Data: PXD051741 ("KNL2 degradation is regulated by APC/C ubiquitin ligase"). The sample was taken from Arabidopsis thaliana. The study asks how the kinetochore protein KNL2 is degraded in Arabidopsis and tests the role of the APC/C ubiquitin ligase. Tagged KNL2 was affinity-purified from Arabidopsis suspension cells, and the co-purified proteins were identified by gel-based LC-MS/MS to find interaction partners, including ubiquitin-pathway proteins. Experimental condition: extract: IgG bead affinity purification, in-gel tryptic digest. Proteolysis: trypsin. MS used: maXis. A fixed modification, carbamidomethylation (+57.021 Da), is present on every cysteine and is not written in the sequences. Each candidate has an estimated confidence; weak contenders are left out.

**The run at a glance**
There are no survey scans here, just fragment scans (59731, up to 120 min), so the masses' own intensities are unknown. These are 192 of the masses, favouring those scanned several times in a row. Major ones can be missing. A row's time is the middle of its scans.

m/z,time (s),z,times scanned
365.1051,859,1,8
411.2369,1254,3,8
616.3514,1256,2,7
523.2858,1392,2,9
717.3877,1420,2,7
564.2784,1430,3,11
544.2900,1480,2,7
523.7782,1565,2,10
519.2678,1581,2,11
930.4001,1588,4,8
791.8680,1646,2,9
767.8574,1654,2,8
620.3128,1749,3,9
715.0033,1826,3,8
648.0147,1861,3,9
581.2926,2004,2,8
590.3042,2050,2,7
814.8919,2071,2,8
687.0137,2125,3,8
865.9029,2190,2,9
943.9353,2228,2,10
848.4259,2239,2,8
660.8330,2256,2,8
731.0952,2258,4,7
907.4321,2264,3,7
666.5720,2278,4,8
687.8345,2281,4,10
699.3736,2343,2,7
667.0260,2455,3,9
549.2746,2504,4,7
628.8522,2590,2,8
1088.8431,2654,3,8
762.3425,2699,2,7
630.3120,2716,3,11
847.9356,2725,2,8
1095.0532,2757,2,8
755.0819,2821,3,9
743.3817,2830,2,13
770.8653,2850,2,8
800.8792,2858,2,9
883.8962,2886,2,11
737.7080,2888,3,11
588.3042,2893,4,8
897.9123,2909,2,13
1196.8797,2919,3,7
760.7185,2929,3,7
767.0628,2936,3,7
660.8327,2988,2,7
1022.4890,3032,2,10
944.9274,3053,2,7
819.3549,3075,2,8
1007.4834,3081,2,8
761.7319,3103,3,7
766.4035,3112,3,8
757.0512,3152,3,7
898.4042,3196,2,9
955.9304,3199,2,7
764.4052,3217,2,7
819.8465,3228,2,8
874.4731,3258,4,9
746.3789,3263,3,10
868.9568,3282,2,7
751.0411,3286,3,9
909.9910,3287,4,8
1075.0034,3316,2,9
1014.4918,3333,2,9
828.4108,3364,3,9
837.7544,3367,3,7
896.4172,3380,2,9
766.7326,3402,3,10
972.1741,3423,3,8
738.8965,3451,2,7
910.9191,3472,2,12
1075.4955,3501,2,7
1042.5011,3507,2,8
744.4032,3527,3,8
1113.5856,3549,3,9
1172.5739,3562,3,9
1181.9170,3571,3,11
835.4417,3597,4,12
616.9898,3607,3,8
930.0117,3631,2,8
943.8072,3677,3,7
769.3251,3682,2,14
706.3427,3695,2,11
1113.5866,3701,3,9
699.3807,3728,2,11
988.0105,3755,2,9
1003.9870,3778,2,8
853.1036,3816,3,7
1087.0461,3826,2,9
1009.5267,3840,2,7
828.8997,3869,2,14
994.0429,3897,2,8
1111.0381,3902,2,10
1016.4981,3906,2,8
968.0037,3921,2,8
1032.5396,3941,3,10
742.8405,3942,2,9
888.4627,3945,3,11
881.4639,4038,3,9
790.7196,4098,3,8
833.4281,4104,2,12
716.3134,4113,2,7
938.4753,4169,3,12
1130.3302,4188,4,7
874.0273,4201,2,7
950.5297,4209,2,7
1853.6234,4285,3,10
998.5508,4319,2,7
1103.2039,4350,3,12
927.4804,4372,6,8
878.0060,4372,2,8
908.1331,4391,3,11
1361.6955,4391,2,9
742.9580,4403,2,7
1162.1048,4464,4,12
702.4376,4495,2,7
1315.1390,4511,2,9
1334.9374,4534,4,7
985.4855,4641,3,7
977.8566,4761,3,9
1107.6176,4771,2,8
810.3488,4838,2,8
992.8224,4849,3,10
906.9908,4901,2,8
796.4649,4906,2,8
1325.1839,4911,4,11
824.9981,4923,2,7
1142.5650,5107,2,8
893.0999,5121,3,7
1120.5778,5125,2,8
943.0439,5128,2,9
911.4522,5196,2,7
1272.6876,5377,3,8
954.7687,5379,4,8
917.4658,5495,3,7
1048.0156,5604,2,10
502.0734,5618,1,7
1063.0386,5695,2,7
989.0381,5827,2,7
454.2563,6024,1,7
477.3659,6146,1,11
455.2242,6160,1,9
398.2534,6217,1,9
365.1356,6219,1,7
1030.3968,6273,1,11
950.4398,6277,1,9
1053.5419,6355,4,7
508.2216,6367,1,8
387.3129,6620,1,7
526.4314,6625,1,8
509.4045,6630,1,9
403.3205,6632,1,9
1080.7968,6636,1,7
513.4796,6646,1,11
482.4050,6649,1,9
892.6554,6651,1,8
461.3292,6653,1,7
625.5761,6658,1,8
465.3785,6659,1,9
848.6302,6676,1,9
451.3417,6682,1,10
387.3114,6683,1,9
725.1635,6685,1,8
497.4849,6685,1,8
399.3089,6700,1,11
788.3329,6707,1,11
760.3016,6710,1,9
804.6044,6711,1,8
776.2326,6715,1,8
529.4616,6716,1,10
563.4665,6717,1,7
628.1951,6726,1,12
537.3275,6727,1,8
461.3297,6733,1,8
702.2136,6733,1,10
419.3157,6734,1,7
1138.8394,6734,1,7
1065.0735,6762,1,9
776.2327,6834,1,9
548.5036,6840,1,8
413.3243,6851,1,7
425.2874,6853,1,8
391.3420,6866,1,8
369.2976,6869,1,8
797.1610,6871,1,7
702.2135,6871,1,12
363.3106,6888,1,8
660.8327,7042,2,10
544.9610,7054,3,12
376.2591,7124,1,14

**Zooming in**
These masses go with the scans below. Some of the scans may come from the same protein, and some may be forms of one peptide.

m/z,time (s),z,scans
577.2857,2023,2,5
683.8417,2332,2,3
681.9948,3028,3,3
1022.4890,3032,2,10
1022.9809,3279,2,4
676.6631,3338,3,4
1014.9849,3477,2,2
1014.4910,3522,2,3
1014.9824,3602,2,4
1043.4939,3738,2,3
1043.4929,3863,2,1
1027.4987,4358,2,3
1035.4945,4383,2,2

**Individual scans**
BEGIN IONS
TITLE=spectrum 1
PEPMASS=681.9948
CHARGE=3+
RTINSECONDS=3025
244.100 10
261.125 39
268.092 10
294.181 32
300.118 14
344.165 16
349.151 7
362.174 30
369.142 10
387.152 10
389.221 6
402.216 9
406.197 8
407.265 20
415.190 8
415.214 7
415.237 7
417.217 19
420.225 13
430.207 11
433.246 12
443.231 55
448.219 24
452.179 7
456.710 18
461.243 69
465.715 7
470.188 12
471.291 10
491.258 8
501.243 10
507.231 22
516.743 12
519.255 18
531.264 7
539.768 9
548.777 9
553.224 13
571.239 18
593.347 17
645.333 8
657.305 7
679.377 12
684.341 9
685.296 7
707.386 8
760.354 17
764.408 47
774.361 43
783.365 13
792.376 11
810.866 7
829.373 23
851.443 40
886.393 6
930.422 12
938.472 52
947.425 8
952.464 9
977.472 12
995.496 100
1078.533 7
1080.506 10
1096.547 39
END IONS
Best candidate: LM(ox)TVPSDSTTGSSGNWLFK
Match confidence: high
Source protein: 26S proteasome non-ATPase regulatory subunit 2 homolog A (RPN1A, Q9SIV2)
What each peak is:
y(9): 995.50
b(4): 461.24
b(4)-H2O: 443.23
y(8): 938.47
y(6): 764.41
y(7): 851.44
y(10): 1096.55
b(2): 261.13
y(2): 294.18
b(3): 362.17
b(8)-H2O: 829.37
y(3): 407.27
y(7)-H2O++: 417.22
b(7): 760.35
y(4): 593.35
b(3)-H2O: 344.17
PSD internal: 300.12
y(15)-H2O++: 783.37
a(4): 433.25
y(9)-H2O: 977.47
b(9)-H2O: 930.42
y(15)++: 792.38
PSDS internal: 387.15
y(10)++: 548.78
y(10)-H2O++: 539.77
b(6): 645.33
y(5): 707.39
y(10)-H2O: 1078.53

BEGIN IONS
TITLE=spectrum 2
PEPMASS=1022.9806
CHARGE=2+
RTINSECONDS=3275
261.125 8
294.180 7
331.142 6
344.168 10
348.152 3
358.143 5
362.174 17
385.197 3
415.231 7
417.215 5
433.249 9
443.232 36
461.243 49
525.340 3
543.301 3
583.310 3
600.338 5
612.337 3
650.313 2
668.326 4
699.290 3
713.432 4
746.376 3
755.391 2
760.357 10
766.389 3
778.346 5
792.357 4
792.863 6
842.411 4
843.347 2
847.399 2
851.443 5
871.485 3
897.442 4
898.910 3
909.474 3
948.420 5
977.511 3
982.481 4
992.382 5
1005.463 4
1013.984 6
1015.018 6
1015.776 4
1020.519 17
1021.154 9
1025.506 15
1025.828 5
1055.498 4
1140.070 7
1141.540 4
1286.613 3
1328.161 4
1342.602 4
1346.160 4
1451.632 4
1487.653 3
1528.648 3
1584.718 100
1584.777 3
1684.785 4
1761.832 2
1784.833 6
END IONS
Best candidate: unidentified

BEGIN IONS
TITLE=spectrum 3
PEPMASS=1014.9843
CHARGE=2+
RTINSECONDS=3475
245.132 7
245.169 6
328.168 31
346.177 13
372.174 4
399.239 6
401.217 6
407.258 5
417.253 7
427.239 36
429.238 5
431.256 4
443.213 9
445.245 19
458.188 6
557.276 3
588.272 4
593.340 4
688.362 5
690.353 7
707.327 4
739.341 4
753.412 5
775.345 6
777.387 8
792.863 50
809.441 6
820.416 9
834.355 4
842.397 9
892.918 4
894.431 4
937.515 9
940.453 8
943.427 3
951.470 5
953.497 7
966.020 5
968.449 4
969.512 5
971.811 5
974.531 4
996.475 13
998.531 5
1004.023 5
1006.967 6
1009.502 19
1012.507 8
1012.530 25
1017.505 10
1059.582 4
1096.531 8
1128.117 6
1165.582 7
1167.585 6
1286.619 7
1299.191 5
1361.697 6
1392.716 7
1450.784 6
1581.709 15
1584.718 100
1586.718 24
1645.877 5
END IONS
Best candidate: LMTVPSDSTTGSSGN(deam)WLFK
Match confidence: medium
Source protein: 26S proteasome non-ATPase regulatory subunit 2 homolog A (RPN1A, Q9SIV2), if the peptide is right
What each peak is:
y(15): 1584.72
y(15)++: 792.86
b(4)-H2O: 427.24
b(3)-H2O: 328.17
b(4): 445.25
y(9): 996.48
b(3): 346.18
y(16)++: 842.40
b(2): 245.13
a(4): 417.25
y(3): 407.26
y(4): 593.34
y(17)++: 892.92

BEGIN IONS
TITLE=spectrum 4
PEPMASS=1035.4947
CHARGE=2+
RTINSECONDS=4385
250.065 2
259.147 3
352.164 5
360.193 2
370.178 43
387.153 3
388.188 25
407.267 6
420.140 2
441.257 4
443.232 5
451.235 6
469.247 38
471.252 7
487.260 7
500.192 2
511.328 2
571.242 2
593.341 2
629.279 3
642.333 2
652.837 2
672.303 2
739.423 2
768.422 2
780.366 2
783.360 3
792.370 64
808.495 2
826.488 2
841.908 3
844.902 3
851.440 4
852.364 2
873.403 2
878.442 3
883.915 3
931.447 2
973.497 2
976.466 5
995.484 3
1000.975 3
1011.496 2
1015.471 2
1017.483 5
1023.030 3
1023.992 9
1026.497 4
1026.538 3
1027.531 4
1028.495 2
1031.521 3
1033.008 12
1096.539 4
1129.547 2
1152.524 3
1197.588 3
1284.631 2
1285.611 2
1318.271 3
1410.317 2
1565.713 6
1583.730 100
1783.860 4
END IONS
Compared with scan 1, the neutral mass is about 26.01 Da heavier. Recurring here: that scan's y(3), y(4), y(7), y(9), y(10) and y(15)++. Moved by the same mass: that scan's b(3) to 388.19, b(4) to 487.26.
Best candidate: (ac)-LMTVPSDSTTGSSGNWLFK
Match confidence: fairly high
Source protein: 26S proteasome non-ATPase regulatory subunit 2 homolog A (RPN1A, Q9SIV2)
What each peak is:
y(15): 1583.73
y(15)++: 792.37
b(3)-H2O: 370.18
b(4)-H2O: 469.25
b(3): 388.19
b(4): 487.26
y(15)-H2O: 1565.71
y(3): 407.27
y(17): 1783.86
y(7): 851.44
y(10): 1096.54
prec-H2O++: 1026.50
y(9): 995.48
y(15)-H2O++: 783.36
y(17)-NH3++: 883.92
PSDS internal: 387.15
a(2): 259.15
y(16)++: 841.91
y(11): 1197.59
b(8): 873.40
y(12): 1284.63
y(4): 593.34
a(3): 360.19

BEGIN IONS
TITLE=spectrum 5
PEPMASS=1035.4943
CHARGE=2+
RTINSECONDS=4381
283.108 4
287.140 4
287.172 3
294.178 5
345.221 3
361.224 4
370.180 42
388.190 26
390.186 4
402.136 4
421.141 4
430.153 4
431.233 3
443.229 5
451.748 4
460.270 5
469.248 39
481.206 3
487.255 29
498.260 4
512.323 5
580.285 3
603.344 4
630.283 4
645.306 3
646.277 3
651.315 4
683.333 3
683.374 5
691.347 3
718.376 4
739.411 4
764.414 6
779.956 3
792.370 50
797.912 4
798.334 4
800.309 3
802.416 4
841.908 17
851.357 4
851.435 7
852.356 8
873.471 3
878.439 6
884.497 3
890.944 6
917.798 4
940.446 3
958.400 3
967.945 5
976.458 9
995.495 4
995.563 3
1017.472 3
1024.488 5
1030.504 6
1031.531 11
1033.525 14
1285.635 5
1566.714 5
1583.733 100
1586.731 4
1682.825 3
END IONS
Best candidate: (ac)-LMTVPSDSTTGSSGNWLFK
Match confidence: low
Source protein: 26S proteasome non-ATPase regulatory subunit 2 homolog A (RPN1A, Q9SIV2), if the peptide is right
What each peak is:
y(15): 1583.73
y(15)++: 792.37
b(3)-H2O: 370.18
b(4)-H2O: 469.25
b(4): 487.26
b(3): 388.19
y(16)++: 841.91
y(7): 851.44
y(6): 764.41
y(2): 294.18
y(15)-NH3: 1566.71
y(9)++: 498.26
y(9): 995.50
b(2): 287.14
y(16): 1682.83

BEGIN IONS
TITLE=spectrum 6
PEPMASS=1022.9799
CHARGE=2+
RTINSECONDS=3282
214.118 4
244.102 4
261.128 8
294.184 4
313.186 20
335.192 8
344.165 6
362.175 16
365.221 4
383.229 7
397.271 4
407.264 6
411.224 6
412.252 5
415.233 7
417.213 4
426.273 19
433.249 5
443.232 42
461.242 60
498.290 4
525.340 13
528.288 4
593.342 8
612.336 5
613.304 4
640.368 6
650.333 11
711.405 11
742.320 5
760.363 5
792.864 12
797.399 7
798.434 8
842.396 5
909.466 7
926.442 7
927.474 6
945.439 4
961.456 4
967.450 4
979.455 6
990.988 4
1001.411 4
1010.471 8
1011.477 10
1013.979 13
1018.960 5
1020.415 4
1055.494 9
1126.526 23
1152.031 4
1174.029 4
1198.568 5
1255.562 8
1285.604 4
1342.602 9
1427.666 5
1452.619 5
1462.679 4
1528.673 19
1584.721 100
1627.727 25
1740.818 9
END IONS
Compared with scan 1, this peptide measures about 0.98 Da heavier. Shared peaks include scan 1's b(2), b(3), b(4), b(7), y(2), y(3) and y(4). Shifted by that mass, divided by the ion's charge: scan 1's y(15)++ to 792.86.
Best candidate: LM(ox)TVPSDSTTGSSGN(deam)WLFK
Match confidence: fairly high
Source protein: 26S proteasome non-ATPase regulatory subunit 2 homolog A (RPN1A, Q9SIV2)
What each peak is:
y(15): 1584.72
b(4): 461.24
b(4)-H2O: 443.23
b(3): 362.18
prec-H2O++: 1013.98
y(15)++: 792.86
y(4): 593.34
b(2): 261.13
b(3)-H2O: 344.17
y(3): 407.26
y(9)-NH3: 979.46
a(4): 433.25
y(11): 1198.57
b(15): 1452.62
b(7): 760.36
y(16)++: 842.40
prec-CH4SO++: 990.99
y(12): 1285.60
y(2): 294.18

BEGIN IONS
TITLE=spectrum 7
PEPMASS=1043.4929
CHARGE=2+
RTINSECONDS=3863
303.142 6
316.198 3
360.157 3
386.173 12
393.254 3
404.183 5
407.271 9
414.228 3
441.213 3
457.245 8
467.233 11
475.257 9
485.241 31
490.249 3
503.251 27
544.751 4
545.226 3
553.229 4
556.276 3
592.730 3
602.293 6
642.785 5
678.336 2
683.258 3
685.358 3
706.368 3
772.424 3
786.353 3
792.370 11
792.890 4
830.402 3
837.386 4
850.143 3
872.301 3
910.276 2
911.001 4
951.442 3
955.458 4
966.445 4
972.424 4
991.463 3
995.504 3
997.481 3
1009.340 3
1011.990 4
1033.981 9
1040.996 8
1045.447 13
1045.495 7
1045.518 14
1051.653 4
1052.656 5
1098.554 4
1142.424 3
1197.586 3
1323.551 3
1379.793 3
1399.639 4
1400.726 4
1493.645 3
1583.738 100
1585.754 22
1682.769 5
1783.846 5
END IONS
Best candidate: (ac)-LM(ox)TVPSDSTTGSSGNWLFK
Match confidence: low
Source protein: 26S proteasome non-ATPase regulatory subunit 2 homolog A (RPN1A, Q9SIV2), if the peptide is right
What each peak is:
y(15): 1583.74
b(4)-H2O: 485.24
b(4): 503.25
b(3)-H2O: 386.17
y(15)++: 792.37
a(4): 475.26
y(3): 407.27
b(2): 303.14
y(16): 1682.77
b(3): 404.18
y(17): 1783.85
y(13): 1399.64
b(9)-H2O: 972.42
y(11): 1197.59
b(15): 1493.65
y(9): 995.50

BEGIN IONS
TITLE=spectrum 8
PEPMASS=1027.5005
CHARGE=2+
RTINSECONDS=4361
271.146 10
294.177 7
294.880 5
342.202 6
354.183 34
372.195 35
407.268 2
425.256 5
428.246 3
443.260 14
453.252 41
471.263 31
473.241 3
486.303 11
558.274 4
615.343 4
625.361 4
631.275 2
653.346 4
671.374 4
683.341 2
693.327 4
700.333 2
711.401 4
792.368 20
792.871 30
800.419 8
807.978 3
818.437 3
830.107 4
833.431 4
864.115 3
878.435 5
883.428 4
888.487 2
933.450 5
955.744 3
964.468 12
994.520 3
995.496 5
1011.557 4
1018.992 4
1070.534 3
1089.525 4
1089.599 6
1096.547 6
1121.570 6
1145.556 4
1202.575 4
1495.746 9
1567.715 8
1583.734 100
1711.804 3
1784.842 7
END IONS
Best candidate: (+26)-LMTVPSDSTTGSSGNWLFK
Match confidence: low
Source protein: 26S proteasome non-ATPase regulatory subunit 2 homolog A (RPN1A, Q9SIV2), if the peptide is right
What each peak is:
y(15): 1583.73
b(4)-H2O: 453.25
b(3): 372.20
b(3)-H2O: 354.18
b(4): 471.26
y(15)++ iso1: 792.87
y(15)++: 792.37
b(2): 271.15
y(2): 294.18
y(10): 1096.55
y(9): 995.50
y(17)-H2O++: 883.43
prec-NH3++: 1018.99
y(7)-H2O: 833.43
y(3): 407.27
y(13)++: 700.33

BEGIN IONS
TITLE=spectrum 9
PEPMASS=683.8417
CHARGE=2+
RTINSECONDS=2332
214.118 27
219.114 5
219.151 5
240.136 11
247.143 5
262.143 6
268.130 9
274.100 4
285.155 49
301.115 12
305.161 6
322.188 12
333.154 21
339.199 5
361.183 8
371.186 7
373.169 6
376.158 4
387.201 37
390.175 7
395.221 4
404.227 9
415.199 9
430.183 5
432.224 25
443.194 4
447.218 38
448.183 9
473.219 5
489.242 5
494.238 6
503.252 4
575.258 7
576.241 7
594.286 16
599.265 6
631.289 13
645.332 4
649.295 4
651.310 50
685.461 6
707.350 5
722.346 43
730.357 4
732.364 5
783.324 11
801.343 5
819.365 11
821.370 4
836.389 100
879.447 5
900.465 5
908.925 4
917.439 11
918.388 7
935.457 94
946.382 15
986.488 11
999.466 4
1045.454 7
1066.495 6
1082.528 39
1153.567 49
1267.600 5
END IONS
Best candidate: VNAFVNAGFGQDK
Match confidence: high
Source protein: 26S proteasome non-ATPase regulatory subunit 2 homolog A (RPN1A, Q9SIV2) (or a close relative)
What each peak is:
y(8): 836.39
y(9): 935.46
y(6): 651.31
b(3): 285.16
y(11): 1153.57
y(7): 722.35
y(10): 1082.53
y(4): 447.22
b(2): 214.12
b(4): 432.22
NAF internal: 333.15
y(5): 594.29
GQD internal: 301.12
y(9)-H2O: 917.44
y(8)-NH3: 819.37
b(4)-NH3: 415.20
b(3)-NH3: 268.13
a(4): 404.23
FGQD internal: 448.18
NAGF internal: 390.18
y(2): 262.14
y(3)-NH3: 373.17
y(12): 1267.60
FV-CO internal: 219.15
FV internal: 247.14
AF internal: 219.11
b(6): 645.33

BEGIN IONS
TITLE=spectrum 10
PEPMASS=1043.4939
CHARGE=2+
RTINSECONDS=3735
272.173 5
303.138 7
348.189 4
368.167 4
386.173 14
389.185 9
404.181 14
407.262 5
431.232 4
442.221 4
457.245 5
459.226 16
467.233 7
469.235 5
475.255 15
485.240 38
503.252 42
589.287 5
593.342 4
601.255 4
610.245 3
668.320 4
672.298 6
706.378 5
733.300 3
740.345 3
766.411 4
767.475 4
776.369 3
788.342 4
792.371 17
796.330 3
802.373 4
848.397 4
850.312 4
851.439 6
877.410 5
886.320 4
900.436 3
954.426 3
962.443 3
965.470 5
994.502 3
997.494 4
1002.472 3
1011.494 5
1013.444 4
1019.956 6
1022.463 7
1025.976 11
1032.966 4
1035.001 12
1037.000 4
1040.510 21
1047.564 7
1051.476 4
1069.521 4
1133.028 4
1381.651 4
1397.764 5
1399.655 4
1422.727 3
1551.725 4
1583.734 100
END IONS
Best candidate: (ac)-LM(ox)TVPSDSTTGSSGNWLFK
Match confidence: low
Source protein: 26S proteasome non-ATPase regulatory subunit 2 homolog A (RPN1A, Q9SIV2), if the peptide is right
What each peak is:
y(15): 1583.73
b(4): 503.25
b(4)-H2O: 485.24
y(15)++: 792.37
a(4): 475.26
b(3)-H2O: 386.17
b(3): 404.18
b(2): 303.14
y(7): 851.44
prec-CH4SO++: 1011.49
y(3): 407.26
y(4): 593.34
y(13): 1399.66
y(13)-H2O: 1381.65
b(7): 802.37

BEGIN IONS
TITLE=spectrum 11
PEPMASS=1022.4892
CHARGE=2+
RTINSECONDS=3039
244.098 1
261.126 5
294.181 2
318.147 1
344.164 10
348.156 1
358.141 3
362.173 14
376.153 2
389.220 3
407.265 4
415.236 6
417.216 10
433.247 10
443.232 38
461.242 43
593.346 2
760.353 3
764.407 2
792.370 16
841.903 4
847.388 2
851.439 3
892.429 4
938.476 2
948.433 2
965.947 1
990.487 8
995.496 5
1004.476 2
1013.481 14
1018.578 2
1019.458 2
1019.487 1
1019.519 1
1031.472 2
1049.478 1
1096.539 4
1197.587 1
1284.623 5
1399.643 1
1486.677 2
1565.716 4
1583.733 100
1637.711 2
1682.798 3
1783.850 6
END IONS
The same neutral mass as scan 1, at another charge and at about the same time. Shared peaks include that scan's y(3), y(4), y(6), y(7), y(8), y(9), y(10) and y(15)++.
Best candidate: LM(ox)TVPSDSTTGSSGNWLFK
Match confidence: high
Source protein: 26S proteasome non-ATPase regulatory subunit 2 homolog A (RPN1A, Q9SIV2)
What each peak is:
y(15): 1583.73
b(4): 461.24
b(4)-H2O: 443.23
y(15)++: 792.37
b(3): 362.17
prec-H2O++: 1013.48
a(4): 433.25
b(3)-H2O: 344.16
prec-CH4SO++: 990.49
y(17): 1783.85
y(12): 1284.62
y(9): 995.50
b(2): 261.13
y(17)++: 892.43
y(10): 1096.54
y(15)-H2O: 1565.72
y(16)++: 841.90
y(3): 407.27
y(16): 1682.80
b(7): 760.35
y(7): 851.44
y(6): 764.41
y(2): 294.18
y(14): 1486.68
y(8): 938.48
b(8): 847.39
b(10)-H2O: 1031.47
y(4): 593.35
b(16): 1637.71
b(9): 948.43
y(11): 1197.59
b(10): 1049.48
y(13): 1399.64
y(18)++: 965.95
M(ox)TV internal: 348.16

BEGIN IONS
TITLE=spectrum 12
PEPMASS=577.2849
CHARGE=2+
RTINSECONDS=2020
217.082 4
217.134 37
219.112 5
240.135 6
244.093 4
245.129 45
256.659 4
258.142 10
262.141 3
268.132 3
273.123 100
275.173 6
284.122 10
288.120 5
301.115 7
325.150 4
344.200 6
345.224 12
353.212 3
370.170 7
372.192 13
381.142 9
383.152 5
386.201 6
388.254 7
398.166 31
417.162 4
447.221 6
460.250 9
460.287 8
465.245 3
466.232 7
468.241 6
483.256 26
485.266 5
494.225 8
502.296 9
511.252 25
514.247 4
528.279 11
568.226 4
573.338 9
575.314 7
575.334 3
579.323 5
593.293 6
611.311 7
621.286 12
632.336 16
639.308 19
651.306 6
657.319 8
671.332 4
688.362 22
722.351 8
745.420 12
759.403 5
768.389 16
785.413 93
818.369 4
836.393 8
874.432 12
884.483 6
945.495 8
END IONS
Relative to scan 9, the neutral mass is about 213.11 Da lighter. Shared peaks include scan 9's y(2), y(4), y(6), y(7) and y(8). Moved by the same mass: scan 9's b(4) to 219.11 (b(2) here).
Best candidate: AFVNAGFGQDK
Match confidence: medium
Source protein: 26S proteasome non-ATPase regulatory subunit 2 homolog A (RPN1A, Q9SIV2) (or a close relative), if the peptide is right
What each peak is:
y(3)-H2O: 372.19
b(9)-H2O: 874.43
y(7): 722.35
y(8): 836.39
y(4): 447.22
y(6): 651.31
y(9)++: 468.24
b(2): 219.11
y(8)-H2O: 818.37
y(2): 262.14

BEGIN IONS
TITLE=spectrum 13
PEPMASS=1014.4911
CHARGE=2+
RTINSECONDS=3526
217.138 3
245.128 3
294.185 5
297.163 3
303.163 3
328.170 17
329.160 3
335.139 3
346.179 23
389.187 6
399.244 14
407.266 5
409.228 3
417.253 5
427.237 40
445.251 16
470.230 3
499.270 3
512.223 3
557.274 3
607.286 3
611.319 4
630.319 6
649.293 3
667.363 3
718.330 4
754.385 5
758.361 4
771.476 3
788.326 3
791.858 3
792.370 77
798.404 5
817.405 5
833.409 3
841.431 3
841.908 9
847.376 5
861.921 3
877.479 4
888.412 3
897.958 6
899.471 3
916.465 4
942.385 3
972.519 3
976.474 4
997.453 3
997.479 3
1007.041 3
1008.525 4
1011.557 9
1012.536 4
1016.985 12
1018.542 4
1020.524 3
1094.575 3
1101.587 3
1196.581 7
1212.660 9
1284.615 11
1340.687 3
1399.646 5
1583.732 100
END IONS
Compared with scan 1, this peptide measures about 15.99 Da lighter. Shared peaks include scan 1's y(2), y(3) and y(15)++. Shifted by that mass: that scan's b(2) to 245.13, b(3) to 346.18, b(4) to 445.25.
Best candidate: LMTVPSDSTTGSSGNWLFK
Match confidence: fairly high
Source protein: 26S proteasome non-ATPase regulatory subunit 2 homolog A (RPN1A, Q9SIV2)
What each peak is:
y(15): 1583.73
y(15)++: 792.37
b(4)-H2O: 427.24
b(3): 346.18
b(3)-H2O: 328.17
b(4): 445.25
y(12): 1284.62
y(16)++: 841.91
y(13): 1399.65
y(2): 294.19
y(3): 407.27
a(4): 417.25
b(6)-H2O: 611.32
a(2): 217.14
b(2): 245.13

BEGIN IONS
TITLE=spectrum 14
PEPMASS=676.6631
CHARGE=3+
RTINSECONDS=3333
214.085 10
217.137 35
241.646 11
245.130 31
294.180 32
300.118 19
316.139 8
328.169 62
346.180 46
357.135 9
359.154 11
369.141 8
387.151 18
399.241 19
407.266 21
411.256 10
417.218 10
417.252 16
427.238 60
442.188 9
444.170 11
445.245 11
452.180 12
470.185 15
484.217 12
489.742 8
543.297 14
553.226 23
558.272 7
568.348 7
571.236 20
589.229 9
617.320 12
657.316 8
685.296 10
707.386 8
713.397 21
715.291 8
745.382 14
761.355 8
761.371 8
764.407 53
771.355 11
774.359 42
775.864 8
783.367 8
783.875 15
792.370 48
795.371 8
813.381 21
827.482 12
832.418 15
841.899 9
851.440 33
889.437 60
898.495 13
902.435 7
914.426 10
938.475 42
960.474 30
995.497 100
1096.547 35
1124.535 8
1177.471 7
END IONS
Same neutral mass as scan 13, in a different charge state, but 3 min earlier. The peaks in common include that scan's b(2), b(3), b(4), y(2), y(3), y(15)++ and y(16)++.
Best candidate: LMTVPSDSTTGSSGNWLFK
Match confidence: high
Source protein: 26S proteasome non-ATPase regulatory subunit 2 homolog A (RPN1A, Q9SIV2)
What each peak is:
y(9): 995.50
b(3)-H2O: 328.17
b(4)-H2O: 427.24
y(6): 764.41
y(15)++: 792.37
b(3): 346.18
y(8): 938.48
y(10): 1096.55
a(2): 217.14
y(7): 851.44
y(2): 294.18
b(2): 245.13
b(8)-H2O: 813.38
y(3): 407.27
PSD internal: 300.12
PSDS internal: 387.15
a(4): 417.25
y(15)-H2O++ iso1: 783.88
b(4): 445.25
y(7)-H2O++: 417.22
b(9)-H2O: 914.43
y(16)++: 841.90
y(15)-H2O++: 783.37
y(5): 707.39
y(9)-NH3++: 489.74

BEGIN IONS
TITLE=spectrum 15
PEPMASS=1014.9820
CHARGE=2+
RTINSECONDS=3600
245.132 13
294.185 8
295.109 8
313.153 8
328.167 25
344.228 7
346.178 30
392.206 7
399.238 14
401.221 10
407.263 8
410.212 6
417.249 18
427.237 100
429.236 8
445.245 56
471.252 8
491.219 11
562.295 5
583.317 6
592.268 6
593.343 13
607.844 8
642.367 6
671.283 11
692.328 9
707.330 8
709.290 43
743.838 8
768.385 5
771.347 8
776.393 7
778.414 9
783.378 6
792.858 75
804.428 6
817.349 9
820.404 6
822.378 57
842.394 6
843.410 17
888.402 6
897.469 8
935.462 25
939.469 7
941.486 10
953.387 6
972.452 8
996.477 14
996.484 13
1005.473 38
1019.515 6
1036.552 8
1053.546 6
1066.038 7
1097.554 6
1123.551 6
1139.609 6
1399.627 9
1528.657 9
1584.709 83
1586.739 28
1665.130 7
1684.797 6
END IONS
Relative to scan 13, this peptide measures about 0.98 Da heavier. The peaks in common include scan 13's b(2), b(3), b(4), y(2) and y(3). Shifted by that mass, divided by the ion's charge: that scan's y(15) to 1584.71, y(15)++ to 792.86, y(16)++ to 842.39.
Best candidate: LMTVPSDSTTGSSGN(deam)WLFK
Match confidence: fairly high
Source protein: 26S proteasome non-ATPase regulatory subunit 2 homolog A (RPN1A, Q9SIV2)
What each peak is:
b(4)-H2O: 427.24
y(15): 1584.71
y(15)++: 792.86
b(4): 445.25
b(3): 346.18
b(3)-H2O: 328.17
a(4): 417.25
y(9): 996.48
y(4): 593.34
b(2): 245.13
y(3): 407.26
y(2): 294.19
y(8): 939.47
y(16)++: 842.39

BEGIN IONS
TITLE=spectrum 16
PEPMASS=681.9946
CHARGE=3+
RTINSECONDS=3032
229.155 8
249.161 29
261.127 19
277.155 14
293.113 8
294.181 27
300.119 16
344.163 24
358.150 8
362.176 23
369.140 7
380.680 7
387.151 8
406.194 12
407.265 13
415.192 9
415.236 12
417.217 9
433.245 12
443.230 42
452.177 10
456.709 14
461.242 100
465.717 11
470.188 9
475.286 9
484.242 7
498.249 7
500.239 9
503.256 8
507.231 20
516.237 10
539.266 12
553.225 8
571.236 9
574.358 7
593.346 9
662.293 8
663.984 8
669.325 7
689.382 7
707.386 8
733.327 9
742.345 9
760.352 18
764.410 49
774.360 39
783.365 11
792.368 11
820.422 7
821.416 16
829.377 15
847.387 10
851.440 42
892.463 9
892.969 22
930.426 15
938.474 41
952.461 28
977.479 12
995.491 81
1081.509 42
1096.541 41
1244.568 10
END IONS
Same precursor as scan 1 and at about the same time. Recurring here: that scan's y(4), y(5), y(6), y(7), y(8), y(9), y(10) and y(15)++.
Best candidate: LM(ox)TVPSDSTTGSSGNWLFK
Match confidence: high
Source protein: 26S proteasome non-ATPase regulatory subunit 2 homolog A (RPN1A, Q9SIV2)
What each peak is:
b(4): 461.24
y(9): 995.49
y(6): 764.41
b(4)-H2O: 443.23
y(7): 851.44
y(8): 938.47
y(10): 1096.54
y(2): 294.18
b(3)-H2O: 344.16
b(3): 362.18
b(2): 261.13
b(7): 760.35
PSD internal: 300.12
b(9)-H2O: 930.43
b(8)-H2O: 829.38
y(2)-NH3: 277.16
y(3): 407.27
a(4): 433.25
y(9)-H2O: 977.48
y(15)++: 792.37
y(15)-H2O++: 783.37
b(8): 847.39
b(7)-H2O: 742.35
y(7)-H2O++: 417.22
y(4): 593.35
y(5): 707.39
PSDS internal: 387.15
GNW internal: 358.15
y(9)++: 498.25

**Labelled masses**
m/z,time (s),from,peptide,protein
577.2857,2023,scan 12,AFVNAGFGQDK (uncertain),"RPN1A (or a close relative), if the peptide is right"
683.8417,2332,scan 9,VNAFVNAGFGQDK,RPN1A (or a close relative)
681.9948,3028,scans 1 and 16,LM(ox)TVPSDSTTGSSGNWLFK,RPN1A
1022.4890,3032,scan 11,LM(ox)TVPSDSTTGSSGNWLFK,RPN1A
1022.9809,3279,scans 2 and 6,LM(ox)TVPSDSTTGSSGN(deam)WLFK,RPN1A
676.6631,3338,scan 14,LMTVPSDSTTGSSGNWLFK,RPN1A
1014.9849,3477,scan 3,LMTVPSDSTTGSSGN(deam)WLFK (uncertain),"RPN1A, if the peptide is right"
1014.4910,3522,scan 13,LMTVPSDSTTGSSGNWLFK,RPN1A
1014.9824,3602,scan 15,LMTVPSDSTTGSSGN(deam)WLFK,RPN1A
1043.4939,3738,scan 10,(ac)-LM(ox)TVPSDSTTGSSGNWLFK (only a guess),"RPN1A, if the peptide is right"
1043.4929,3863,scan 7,(ac)-LM(ox)TVPSDSTTGSSGNWLFK (only a guess),"RPN1A, if the peptide is right"
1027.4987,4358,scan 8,(+26)-LMTVPSDSTTGSSGNWLFK (only a guess),"RPN1A, if the peptide is right"
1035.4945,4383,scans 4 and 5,(ac)-LMTVPSDSTTGSSGNWLFK,RPN1A

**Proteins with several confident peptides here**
- Scans 1, 4, 6, 9, 11, 13, 14, 15 and 16: 2 peptides of 26S proteasome non-ATPase regulatory subunit 2 homolog A (RPN1A, Q9SIV2). These scans cover residues 375-406 of its 891 residues. 1 of the peptides could also come from a close relative. Scans 3, 5, 7, 8, 10 and 12 may belong here too.